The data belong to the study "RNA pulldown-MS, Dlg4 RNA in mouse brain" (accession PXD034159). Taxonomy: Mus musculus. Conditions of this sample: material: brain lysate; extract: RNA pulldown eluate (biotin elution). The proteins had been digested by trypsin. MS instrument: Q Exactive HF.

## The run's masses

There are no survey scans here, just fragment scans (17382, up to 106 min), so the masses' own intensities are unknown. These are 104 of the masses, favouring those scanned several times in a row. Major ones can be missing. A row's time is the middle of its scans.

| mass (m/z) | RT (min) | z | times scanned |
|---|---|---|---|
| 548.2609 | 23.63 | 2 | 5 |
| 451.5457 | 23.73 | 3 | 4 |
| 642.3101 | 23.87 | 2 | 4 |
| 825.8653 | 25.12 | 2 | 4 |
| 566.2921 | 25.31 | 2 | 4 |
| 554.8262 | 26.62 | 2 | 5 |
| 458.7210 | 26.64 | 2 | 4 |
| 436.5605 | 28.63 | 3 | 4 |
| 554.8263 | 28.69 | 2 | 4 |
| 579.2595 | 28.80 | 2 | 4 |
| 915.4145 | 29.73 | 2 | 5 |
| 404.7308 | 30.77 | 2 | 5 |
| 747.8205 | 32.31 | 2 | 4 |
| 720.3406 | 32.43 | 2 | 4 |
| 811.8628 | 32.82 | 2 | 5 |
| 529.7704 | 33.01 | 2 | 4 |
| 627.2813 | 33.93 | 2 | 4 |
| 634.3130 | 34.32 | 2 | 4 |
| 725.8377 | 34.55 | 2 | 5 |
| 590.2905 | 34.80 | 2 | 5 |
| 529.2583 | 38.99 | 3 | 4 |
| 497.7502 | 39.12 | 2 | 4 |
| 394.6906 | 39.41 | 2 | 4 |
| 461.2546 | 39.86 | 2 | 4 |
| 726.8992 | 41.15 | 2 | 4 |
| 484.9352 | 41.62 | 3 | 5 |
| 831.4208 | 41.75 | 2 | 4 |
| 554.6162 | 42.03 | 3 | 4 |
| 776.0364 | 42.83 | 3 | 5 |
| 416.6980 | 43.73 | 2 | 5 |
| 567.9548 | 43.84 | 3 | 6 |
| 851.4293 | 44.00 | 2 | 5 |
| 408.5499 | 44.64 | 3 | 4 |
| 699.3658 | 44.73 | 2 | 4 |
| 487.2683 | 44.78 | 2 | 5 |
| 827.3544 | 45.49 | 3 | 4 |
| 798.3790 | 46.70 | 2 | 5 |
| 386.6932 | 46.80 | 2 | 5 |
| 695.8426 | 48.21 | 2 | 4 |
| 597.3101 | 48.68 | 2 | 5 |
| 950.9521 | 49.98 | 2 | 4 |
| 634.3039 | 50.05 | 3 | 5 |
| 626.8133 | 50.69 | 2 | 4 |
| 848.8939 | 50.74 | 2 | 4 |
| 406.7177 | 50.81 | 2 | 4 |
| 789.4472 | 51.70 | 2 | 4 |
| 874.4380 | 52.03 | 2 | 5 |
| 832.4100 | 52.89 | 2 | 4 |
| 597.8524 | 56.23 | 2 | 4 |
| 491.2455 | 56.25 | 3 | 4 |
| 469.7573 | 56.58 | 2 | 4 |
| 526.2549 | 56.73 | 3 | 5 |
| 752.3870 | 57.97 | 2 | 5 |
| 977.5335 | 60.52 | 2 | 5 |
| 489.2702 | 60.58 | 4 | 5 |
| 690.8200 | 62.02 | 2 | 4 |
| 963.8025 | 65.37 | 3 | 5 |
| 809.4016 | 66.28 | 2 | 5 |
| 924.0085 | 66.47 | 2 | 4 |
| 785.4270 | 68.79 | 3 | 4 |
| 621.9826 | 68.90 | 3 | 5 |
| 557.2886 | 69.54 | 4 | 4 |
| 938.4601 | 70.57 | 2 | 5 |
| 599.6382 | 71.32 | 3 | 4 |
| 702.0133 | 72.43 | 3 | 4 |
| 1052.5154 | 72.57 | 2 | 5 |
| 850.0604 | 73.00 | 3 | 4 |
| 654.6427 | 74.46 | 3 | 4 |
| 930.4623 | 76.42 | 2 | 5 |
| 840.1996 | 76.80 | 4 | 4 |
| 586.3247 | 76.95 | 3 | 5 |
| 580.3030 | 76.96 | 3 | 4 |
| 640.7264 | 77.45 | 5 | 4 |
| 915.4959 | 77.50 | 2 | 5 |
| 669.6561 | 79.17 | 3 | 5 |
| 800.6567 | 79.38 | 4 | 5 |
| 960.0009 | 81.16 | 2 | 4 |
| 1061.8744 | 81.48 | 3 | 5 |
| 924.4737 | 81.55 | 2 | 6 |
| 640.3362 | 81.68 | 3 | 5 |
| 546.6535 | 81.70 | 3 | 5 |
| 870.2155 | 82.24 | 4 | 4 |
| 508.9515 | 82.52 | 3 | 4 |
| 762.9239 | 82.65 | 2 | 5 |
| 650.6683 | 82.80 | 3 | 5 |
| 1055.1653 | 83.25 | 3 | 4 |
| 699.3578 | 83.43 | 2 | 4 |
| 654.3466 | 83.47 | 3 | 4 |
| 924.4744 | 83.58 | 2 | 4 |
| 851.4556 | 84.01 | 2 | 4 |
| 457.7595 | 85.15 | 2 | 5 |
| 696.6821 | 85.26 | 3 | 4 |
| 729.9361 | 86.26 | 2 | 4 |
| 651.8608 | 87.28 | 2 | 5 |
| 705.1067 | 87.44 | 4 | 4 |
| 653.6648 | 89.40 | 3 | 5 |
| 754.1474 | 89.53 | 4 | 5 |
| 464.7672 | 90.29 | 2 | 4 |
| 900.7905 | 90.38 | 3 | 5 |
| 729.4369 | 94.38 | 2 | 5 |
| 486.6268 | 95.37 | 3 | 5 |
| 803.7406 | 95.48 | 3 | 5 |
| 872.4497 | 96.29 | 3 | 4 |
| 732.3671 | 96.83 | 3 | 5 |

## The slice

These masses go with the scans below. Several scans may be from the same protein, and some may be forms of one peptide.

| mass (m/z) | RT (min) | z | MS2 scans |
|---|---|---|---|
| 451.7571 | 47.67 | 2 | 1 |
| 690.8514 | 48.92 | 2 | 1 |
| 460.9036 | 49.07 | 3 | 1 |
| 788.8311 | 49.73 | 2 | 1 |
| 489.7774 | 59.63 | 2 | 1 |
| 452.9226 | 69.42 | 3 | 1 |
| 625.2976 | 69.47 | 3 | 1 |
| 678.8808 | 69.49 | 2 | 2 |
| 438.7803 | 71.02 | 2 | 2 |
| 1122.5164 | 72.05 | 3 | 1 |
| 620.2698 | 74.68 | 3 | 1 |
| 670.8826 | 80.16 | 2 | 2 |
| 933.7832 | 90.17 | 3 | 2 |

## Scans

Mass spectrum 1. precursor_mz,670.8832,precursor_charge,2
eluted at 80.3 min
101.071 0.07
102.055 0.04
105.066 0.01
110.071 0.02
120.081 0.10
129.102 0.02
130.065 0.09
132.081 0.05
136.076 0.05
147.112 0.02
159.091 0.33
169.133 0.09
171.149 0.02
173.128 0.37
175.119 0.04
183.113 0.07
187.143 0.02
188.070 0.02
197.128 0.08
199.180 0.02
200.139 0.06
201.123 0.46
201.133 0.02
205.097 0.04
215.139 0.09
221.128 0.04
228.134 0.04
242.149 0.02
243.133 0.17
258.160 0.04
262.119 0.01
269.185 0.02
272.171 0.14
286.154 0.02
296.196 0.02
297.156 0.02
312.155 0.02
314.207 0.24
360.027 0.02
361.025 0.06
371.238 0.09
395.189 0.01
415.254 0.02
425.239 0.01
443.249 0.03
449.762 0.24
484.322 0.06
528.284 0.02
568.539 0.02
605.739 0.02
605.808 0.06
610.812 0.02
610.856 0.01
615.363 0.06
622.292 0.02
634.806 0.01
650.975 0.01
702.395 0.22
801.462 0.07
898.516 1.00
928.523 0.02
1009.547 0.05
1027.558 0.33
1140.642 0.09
Candidate peptides: {"SLIEPVSMIVPR": 0.99}
Source protein: Coronin-2A (Coro2a, Q8C0P5)
Ion assignments:
m/z 898.516: y8
m/z 201.123: b2
m/z 173.128: a2
m/z 1027.558: y9
m/z 449.762: y8^2
m/z 314.207: b3
m/z 702.395: y6
m/z 243.133: IE internal
m/z 272.171: y2
m/z 169.133: PV-CO internal
m/z 1140.642: y10
m/z 215.139: IE-CO internal
m/z 371.238: y3
m/z 197.128: PV internal
m/z 183.113: b2-H2O
m/z 801.462: y7
m/z 484.322: y4
m/z 615.363: y5
m/z 1009.547: y9-H2O
m/z 102.055: imm(E)
m/z 175.119: y1
m/z 443.249: b4
m/z 528.284: PVSMI internal
m/z 415.254: a4
m/z 296.196: b3-H2O
m/z 425.239: b4-H2O

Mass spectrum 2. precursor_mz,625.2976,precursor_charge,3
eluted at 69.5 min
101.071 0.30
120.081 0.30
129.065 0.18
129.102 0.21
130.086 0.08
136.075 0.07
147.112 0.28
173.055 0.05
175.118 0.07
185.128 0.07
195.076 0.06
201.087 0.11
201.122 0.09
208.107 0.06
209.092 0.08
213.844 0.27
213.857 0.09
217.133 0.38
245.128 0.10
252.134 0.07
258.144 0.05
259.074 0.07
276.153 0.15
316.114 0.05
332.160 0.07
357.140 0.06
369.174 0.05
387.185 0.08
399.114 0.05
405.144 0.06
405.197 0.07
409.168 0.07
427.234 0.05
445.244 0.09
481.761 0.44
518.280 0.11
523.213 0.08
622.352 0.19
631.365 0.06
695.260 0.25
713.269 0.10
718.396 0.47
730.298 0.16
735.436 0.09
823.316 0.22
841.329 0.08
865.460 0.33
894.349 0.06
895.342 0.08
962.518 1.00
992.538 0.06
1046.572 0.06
Candidate peptides: {"QPAEDGDQAPFSLLEEK": 0.99}
Source protein: Coronin-2A (Coro2a, Q8C0P5)
Ion assignments:
m/z 962.518: y8
m/z 718.396: y6
m/z 481.761: y8^2
m/z 217.133: PF-CO internal
m/z 865.460: y7
m/z 120.081: imm(F)
m/z 101.071: a1
m/z 147.112: y1
m/z 695.260: b7-H2O
m/z 823.316: b8-H2O
m/z 129.102: y1-H2O
m/z 276.153: y2
m/z 518.280: y4
m/z 201.087: AE internal
m/z 245.128: PF internal
m/z 713.269: b7
m/z 201.122: SL internal
m/z 445.244: PFSL internal
m/z 841.329: b8
m/z 523.213: b5-H2O
m/z 895.342: b9-NH3
m/z 209.092: b2-NH3
m/z 387.185: y3-H2O
m/z 130.086: y1-NH3
m/z 332.160: PFS internal
m/z 409.168: b4-NH3
m/z 405.197: y3
m/z 894.349: b9-H2O
m/z 631.365: y5
m/z 208.107: b2-H2O
m/z 173.055: DG internal
m/z 316.114: AED internal
m/z 258.144: y2-H2O

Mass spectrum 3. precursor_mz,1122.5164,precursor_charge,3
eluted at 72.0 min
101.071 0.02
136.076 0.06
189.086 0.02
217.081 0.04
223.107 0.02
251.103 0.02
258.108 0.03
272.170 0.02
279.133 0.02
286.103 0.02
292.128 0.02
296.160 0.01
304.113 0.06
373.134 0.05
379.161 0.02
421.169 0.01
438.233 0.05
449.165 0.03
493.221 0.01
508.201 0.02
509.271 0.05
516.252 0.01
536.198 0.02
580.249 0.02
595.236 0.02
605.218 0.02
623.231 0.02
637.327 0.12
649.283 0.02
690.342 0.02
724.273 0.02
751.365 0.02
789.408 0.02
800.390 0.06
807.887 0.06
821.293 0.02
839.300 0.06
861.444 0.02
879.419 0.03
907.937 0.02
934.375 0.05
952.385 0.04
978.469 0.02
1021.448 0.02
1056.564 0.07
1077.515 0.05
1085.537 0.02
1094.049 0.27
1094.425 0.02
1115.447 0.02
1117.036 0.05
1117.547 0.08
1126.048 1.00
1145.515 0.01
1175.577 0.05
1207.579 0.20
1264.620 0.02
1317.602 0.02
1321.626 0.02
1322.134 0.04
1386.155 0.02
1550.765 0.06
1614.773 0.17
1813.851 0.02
Candidate peptides: {"SESYQEDIYPPTAAAQPSLTAHEWLSGM(ox)NR": 0.99}
Source protein: Coronin-2A (Coro2a, Q8C0P5)
Ion assignments:
m/z 1126.048: y21^2
m/z 1094.049: y21-CH4SO^2
m/z 1207.579: y22^2
m/z 1614.773: y14
m/z 1117.547: y21-NH3^2
m/z 304.113: b3
m/z 807.887: y14^2
m/z 136.076: imm(Y)
m/z 1550.765: y14-CH4SO
m/z 839.300: b7
m/z 373.134: QED internal
m/z 438.233: PPTAA internal
m/z 1175.577: y22-CH4SO^2
m/z 934.375: b8-H2O
m/z 509.271: PPTAAA internal
m/z 1117.036: y21-H2O^2
m/z 1077.515: y20^2
m/z 217.081: b2
m/z 952.385: b8
m/z 1322.134: y24^2 M+1
m/z 879.419: y7
m/z 449.165: b4-H2O
m/z 258.108: QE internal
m/z 508.201: ESYQ internal
m/z 286.103: b3-H2O
m/z 1115.447: b9
m/z 821.293: b7-H2O
m/z 580.249: y5
m/z 101.071: imm(Q)
m/z 379.161: SYQ internal
m/z 251.103: SY internal
m/z 978.469: y18^2
m/z 536.198: YQED internal
m/z 1813.851: y16
m/z 1317.602: y11
m/z 1321.626: y24^2
m/z 223.107: SY-CO internal
m/z 1386.155: y25^2
m/z 724.273: b6
m/z 595.236: b5
m/z 189.086: a2
m/z 292.128: YQ internal
m/z 516.252: y5-CH4SO
m/z 1145.515: y9
m/z 421.169: YQE internal
m/z 296.160: PPT internal
m/z 493.221: y4

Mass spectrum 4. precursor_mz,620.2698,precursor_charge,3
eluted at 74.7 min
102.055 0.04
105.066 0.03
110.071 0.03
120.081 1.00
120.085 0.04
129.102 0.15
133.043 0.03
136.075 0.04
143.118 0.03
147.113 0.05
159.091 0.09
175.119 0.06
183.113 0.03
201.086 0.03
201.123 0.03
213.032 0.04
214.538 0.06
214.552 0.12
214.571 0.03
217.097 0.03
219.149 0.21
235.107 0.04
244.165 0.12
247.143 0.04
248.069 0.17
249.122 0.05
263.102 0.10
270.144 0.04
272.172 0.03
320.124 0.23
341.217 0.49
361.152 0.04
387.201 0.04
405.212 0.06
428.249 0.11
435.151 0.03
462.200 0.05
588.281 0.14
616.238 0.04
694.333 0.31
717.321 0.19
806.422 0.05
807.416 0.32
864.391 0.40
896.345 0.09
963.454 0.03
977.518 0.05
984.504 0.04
Candidate peptides: {"SC(cam)LTN(deam)GFDVFEC(cam)SPPK": 0.90}
Source protein: Coronin-2A (Coro2a, Q8C0P5)
Ion assignments:
m/z 120.081: imm(F)
m/z 341.217: y3
m/z 864.391: y7
m/z 320.124: N(deam)GF internal
m/z 219.149: VF-CO internal
m/z 717.321: y6
m/z 248.069: b2
m/z 129.102: y1-H2O
m/z 588.281: y5
m/z 244.165: y2
m/z 428.249: y4
m/z 263.102: FD internal
m/z 896.345: b8
m/z 147.113: y1
m/z 462.200: b4
m/z 361.152: b3
m/z 102.055: imm(E)
m/z 616.238: b6-H2O
m/z 235.107: FD-CO internal
m/z 247.143: VF internal
m/z 133.043: imm(C(cam))
m/z 435.151: N(deam)GFD internal
m/z 963.454: y8

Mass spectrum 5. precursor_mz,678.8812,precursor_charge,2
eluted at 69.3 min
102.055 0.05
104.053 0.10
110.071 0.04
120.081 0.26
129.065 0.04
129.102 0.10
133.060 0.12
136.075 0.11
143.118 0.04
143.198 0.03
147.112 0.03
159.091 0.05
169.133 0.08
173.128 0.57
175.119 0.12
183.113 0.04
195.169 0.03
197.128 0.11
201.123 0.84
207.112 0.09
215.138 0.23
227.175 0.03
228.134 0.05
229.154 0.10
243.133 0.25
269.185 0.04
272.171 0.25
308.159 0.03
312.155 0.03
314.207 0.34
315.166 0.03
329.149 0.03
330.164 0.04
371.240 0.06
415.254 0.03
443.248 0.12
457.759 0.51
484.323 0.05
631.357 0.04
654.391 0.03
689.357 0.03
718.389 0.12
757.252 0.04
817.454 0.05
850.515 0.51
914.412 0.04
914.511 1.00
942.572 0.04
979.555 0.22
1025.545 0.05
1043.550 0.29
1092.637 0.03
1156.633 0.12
Compared with scan 1, the neutral mass is about 16.00 Da heavier. Shared peaks include scan 1's b2, b3, b4, y1, y2, y3 and y4. Shifted by that mass, divided by the ion's charge: scan 1's y5 to 631.357, y6 to 718.389, y7 to 817.454, y8 to 914.511, y8^2 to 457.759.
Candidate peptides: {"SLIEPVSM(ox)IVPR": 0.99}
Source protein: Coronin-2A (Coro2a, Q8C0P5)
Ion assignments:
m/z 914.511: y8
m/z 201.123: b2
m/z 173.128: a2
m/z 850.515: y8-CH4SO
m/z 457.759: y8^2
m/z 314.207: b3
m/z 1043.550: y9
m/z 243.133: IE internal
m/z 272.171: y2
m/z 215.138: IE-CO internal
m/z 979.555: y9-CH4SO
m/z 718.389: y6
m/z 1156.633: y10
m/z 443.248: b4
m/z 175.119: y1
m/z 197.128: PV internal
m/z 104.053: imm(M)
m/z 169.133: PV-CO internal
m/z 371.240: y3
m/z 817.454: y7
m/z 484.323: y4
m/z 1025.545: y9-H2O
m/z 102.055: imm(E)
m/z 631.357: y5
m/z 183.113: b2-H2O
m/z 415.254: a4
m/z 1092.637: y10-CH4SO
m/z 227.175: LI internal
m/z 654.391: y6-CH4SO

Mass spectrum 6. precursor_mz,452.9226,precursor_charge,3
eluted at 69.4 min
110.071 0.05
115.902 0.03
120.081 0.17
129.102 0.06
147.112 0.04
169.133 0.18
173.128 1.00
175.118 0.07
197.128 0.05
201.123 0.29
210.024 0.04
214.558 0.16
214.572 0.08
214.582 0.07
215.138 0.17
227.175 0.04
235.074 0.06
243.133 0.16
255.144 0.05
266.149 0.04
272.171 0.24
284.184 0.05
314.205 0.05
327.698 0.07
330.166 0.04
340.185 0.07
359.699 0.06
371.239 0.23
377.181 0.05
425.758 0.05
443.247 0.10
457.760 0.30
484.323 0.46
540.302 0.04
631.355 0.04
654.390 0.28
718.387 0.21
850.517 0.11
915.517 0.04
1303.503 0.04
The same neutral mass as scan 5, in a different charge state and at about the same time. Recurring here: that scan's b4, y1, y2, y3, y4, y5, y6 and y8^2.
Candidate peptides: {"SLIEPVSM(ox)IVPR": 0.99}
Source protein: Coronin-2A (Coro2a, Q8C0P5)
Ion assignments:
m/z 173.128: a2
m/z 484.323: y4
m/z 457.760: y8^2
m/z 201.123: b2
m/z 654.390: y6-CH4SO
m/z 272.171: y2
m/z 371.239: y3
m/z 718.387: y6
m/z 169.133: PV-CO internal
m/z 215.138: IE-CO internal
m/z 243.133: IE internal
m/z 850.517: y8-CH4SO
m/z 443.247: b4
m/z 327.698: y6-CH4SO^2
m/z 340.185: IEP internal
m/z 175.118: y1
m/z 235.074: SM(ox) internal
m/z 359.699: y6^2
m/z 314.205: b3
m/z 197.128: PV internal
m/z 425.758: y8-CH4SO^2
m/z 255.144: y2-NH3
m/z 631.355: y5
m/z 227.175: LI internal
m/z 540.302: b5

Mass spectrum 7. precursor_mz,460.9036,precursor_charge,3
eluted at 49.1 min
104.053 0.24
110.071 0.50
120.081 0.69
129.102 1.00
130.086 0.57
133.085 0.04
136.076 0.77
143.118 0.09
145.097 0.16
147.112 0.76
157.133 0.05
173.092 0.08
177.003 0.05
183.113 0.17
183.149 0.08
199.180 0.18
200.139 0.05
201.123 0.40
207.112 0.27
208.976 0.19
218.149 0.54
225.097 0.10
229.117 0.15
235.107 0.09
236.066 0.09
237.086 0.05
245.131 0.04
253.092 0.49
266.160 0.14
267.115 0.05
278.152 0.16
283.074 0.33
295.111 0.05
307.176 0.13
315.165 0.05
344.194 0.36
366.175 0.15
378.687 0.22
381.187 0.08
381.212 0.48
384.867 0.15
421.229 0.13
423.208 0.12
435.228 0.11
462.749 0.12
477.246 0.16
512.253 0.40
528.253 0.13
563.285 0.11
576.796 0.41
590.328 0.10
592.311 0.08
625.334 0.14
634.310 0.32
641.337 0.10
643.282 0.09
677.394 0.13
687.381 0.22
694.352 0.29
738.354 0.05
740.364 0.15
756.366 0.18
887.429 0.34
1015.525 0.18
Candidate peptides: {"LDHKFDLMYAK": 0.99}
Source protein: Tubulin alpha-1A chain (Tuba1a, P68369) (or a close relative)
Ion assignments:
m/z 129.102: y1-H2O
m/z 136.076: imm(Y)
m/z 147.112: y1
m/z 120.081: imm(F)
m/z 130.086: y1-NH3
m/z 218.149: y2
m/z 110.071: imm(H)
m/z 253.092: DH internal
m/z 381.212: y3
m/z 576.796: y9^2
m/z 201.123: a2
m/z 512.253: y4
m/z 887.429: y7
m/z 634.310: y10^2
m/z 207.112: YA-CO internal
m/z 104.053: imm(M)
m/z 378.687: b6^2
m/z 756.366: b6
m/z 1015.525: y8
m/z 477.246: b4-NH3
m/z 740.364: y6
m/z 366.175: b3
m/z 384.867: y9^3
m/z 229.117: b2
m/z 266.160: HK internal
m/z 625.334: y5
m/z 528.253: DHKF internal
m/z 423.208: y10^3
m/z 435.228: b7^2
m/z 225.097: DH-CO internal
m/z 641.337: b5
m/z 235.107: YA internal
m/z 381.187: DHK internal
m/z 295.111: MY internal
m/z 267.115: MY-CO internal
m/z 200.139: y2-H2O
m/z 738.354: b6-H2O
m/z 245.131: LM internal

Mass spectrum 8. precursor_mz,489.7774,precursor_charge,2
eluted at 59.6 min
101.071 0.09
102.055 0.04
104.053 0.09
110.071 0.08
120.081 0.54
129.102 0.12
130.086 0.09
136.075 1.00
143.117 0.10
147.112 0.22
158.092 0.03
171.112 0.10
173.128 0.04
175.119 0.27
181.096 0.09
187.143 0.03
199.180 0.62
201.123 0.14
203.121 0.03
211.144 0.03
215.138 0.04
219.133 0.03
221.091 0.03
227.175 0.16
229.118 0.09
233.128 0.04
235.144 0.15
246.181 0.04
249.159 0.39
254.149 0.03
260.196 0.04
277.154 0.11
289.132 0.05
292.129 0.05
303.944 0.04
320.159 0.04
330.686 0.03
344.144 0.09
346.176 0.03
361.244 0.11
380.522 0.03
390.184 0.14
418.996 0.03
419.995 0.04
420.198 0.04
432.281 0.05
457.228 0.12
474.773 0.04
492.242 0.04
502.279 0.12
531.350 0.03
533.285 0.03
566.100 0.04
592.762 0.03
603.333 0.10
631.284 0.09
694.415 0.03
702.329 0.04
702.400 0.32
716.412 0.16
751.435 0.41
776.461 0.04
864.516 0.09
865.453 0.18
Candidate peptides: {"LYVEDLVK": 0.98}
Source protein: Leucine-rich repeat-containing protein 49 (Lrrc49, Q91YK0)
Ion assignments:
m/z 136.075: imm(Y)
m/z 249.159: a2
m/z 702.400: y6
m/z 147.112: y1
m/z 129.102: y1-H2O
m/z 457.228: VEDL internal
m/z 277.154: b2
m/z 603.333: y5
m/z 344.144: VED internal
m/z 130.086: y1-NH3
m/z 246.181: y2
m/z 102.055: imm(E)

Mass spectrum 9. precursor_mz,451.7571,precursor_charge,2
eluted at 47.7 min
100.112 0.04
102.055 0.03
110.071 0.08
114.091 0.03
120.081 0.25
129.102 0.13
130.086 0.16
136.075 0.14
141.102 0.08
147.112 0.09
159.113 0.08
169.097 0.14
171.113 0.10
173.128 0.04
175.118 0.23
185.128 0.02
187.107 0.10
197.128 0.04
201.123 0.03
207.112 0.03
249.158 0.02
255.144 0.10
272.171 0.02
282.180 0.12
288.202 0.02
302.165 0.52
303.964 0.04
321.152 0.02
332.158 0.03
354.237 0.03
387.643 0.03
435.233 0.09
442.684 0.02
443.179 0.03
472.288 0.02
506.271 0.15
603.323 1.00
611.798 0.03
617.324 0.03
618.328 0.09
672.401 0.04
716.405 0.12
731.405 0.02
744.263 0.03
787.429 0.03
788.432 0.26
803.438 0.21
Candidate peptides: {"VSLPAYPR": 0.99}
Source protein: Neurocan core protein (Ncan, P55066)
Ion assignments:
m/z 603.323: y5
m/z 302.165: y5^2
m/z 175.118: y1
m/z 803.438: y7
m/z 506.271: y4
m/z 136.075: imm(Y)
m/z 169.097: b2-H2O
m/z 282.180: b3-H2O
m/z 716.405: y6
m/z 187.107: b2
m/z 255.144: y2-NH3
m/z 435.233: y3
m/z 159.113: a2
m/z 173.128: SL-CO internal
m/z 201.123: SL internal
m/z 332.158: PAY internal
m/z 272.171: y2

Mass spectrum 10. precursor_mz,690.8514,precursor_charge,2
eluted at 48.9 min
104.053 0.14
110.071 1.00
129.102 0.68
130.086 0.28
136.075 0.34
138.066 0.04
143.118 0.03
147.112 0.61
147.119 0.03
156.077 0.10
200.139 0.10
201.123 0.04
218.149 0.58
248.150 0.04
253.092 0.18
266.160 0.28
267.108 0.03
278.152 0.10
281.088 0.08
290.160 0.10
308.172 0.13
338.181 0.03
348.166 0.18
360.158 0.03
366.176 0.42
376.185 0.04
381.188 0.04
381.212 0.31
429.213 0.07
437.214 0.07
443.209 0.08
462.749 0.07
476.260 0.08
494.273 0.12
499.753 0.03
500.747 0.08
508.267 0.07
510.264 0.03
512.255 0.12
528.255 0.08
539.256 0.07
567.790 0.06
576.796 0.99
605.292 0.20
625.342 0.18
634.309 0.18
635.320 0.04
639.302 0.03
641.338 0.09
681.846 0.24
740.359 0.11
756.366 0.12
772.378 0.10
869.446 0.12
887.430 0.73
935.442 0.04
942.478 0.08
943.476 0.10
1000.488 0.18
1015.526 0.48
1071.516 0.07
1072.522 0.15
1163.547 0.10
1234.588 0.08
Same neutral mass as scan 7, at another charge and at about the same time. The peaks in common include scan 7's y3, y4, y5, y6, y7, y8, y9^2 and y10^2.
Candidate peptides: {"LDHKFDLMYAK": 0.99}
Source protein: Tubulin alpha-1A chain (Tuba1a, P68369) (or a close relative)
Ion assignments:
m/z 110.071: imm(H)
m/z 576.796: y9^2
m/z 887.430: y7
m/z 129.102: y1-H2O
m/z 147.112: y1
m/z 218.149: y2
m/z 1015.526: y8
m/z 366.176: b3
m/z 136.075: imm(Y)
m/z 381.212: y3
m/z 266.160: HK internal
m/z 130.086: y1-NH3
m/z 681.846: p-H2O^2
m/z 253.092: DH internal
m/z 348.166: b3-H2O
m/z 625.342: y5
m/z 634.309: y10^2
m/z 1000.488: b8
m/z 104.053: imm(M)
m/z 494.273: b4
m/z 512.255: y4
m/z 869.446: b7
m/z 756.366: b6
m/z 740.359: y6
m/z 200.139: y2-H2O
m/z 1163.547: b9
m/z 641.338: b5
m/z 528.255: DHKF internal
m/z 476.260: b4-H2O
m/z 1234.588: b10
m/z 500.747: b8^2
m/z 508.267: y8^2
m/z 567.790: y9-H2O^2
m/z 381.188: DHK internal
m/z 201.123: a2
m/z 376.185: FDL internal
m/z 360.158: DLM internal
m/z 338.181: a3
m/z 499.753: y8-NH3^2

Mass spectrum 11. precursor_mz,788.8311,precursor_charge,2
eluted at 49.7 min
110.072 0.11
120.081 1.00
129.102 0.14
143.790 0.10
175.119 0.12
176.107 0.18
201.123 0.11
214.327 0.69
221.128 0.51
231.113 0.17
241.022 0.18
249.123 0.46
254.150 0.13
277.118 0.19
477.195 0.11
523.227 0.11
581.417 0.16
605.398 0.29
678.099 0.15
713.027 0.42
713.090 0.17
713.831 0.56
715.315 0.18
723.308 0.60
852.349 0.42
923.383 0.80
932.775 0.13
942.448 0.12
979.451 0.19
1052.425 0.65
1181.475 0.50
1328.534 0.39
Candidate peptides: {"FTFEEAEAEC(cam)TSR": 0.99}
Source protein: Versican core protein (Vcan, Q62059)
Ion assignments:
m/z 120.081: imm(F)
m/z 923.383: y8
m/z 1052.425: y9
m/z 723.308: y6
m/z 221.128: a2
m/z 1181.475: y10
m/z 249.123: b2
m/z 852.349: y7
m/z 1328.534: y11
m/z 277.118: FE internal
m/z 231.113: b2-H2O
m/z 175.119: y1
m/z 523.227: y4
m/z 477.195: FEEA internal

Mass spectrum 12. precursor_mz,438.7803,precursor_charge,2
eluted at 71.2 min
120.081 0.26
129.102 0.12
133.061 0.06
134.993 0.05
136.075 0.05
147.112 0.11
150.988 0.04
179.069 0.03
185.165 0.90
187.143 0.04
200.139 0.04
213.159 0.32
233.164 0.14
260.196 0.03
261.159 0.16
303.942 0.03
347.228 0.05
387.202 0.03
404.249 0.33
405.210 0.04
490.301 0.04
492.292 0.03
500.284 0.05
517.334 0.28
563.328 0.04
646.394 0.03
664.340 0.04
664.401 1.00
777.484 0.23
Candidate peptides: {"VLFLGSLK": 0.99}
Source protein: Coronin-2A (Coro2a, Q8C0P5)
Ion assignments:
m/z 664.401: y6
m/z 185.165: a2
m/z 404.249: y4
m/z 213.159: b2
m/z 517.334: y5
m/z 120.081: imm(F)
m/z 777.484: y7
m/z 261.159: LF internal
m/z 233.164: LF-CO internal
m/z 129.102: y1-H2O
m/z 147.112: y1
m/z 347.228: y3
m/z 405.210: FLGS internal
m/z 260.196: y2
m/z 646.394: y6-H2O

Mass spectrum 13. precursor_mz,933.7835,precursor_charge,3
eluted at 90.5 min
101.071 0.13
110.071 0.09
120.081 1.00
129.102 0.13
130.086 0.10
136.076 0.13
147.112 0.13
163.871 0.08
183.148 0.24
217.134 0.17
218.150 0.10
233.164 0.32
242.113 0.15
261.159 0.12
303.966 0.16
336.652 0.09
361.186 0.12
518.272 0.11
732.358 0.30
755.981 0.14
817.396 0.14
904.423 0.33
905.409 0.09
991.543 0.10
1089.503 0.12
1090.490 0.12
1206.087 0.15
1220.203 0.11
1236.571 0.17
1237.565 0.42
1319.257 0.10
Candidate peptides: no confident match

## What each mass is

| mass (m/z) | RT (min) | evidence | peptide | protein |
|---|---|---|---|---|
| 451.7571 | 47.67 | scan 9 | VSLPAYPR | Ncan |
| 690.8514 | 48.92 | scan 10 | LDHKFDLMYAK | Tuba1a (or a close relative) |
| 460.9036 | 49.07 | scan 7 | LDHKFDLMYAK | Tuba1a (or a close relative) |
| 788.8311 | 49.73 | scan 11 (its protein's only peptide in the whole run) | FTFEEAEAEC(cam)TSR | Vcan (rests on one peptide) |
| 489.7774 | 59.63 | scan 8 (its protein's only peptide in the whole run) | LYVEDLVK | Lrrc49 (rests on one peptide) |
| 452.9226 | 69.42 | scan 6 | SLIEPVSM(ox)IVPR | Coro2a |
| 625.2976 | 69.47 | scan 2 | QPAEDGDQAPFSLLEEK | Coro2a |
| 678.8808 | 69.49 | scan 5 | SLIEPVSM(ox)IVPR | Coro2a |
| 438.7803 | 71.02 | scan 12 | VLFLGSLK | Coro2a |
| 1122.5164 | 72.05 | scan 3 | SESYQEDIYPPTAAAQPSLTAHEWLSGM(ox)NR | Coro2a |
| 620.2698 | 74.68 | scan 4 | SC(cam)LTN(deam)GFDVFEC(cam)SPPK | Coro2a |
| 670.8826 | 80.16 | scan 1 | SLIEPVSMIVPR | Coro2a |
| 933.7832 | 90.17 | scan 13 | unlabelled | - |

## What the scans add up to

- Scans 1, 2, 3, 4, 5, 6 and 12: 5 peptides of Coronin-2A (Coro2a, Q8C0P5). These scans cover residues 228-235, 348-359, 361-390, 432-448 and 462-477 of its 524 residues.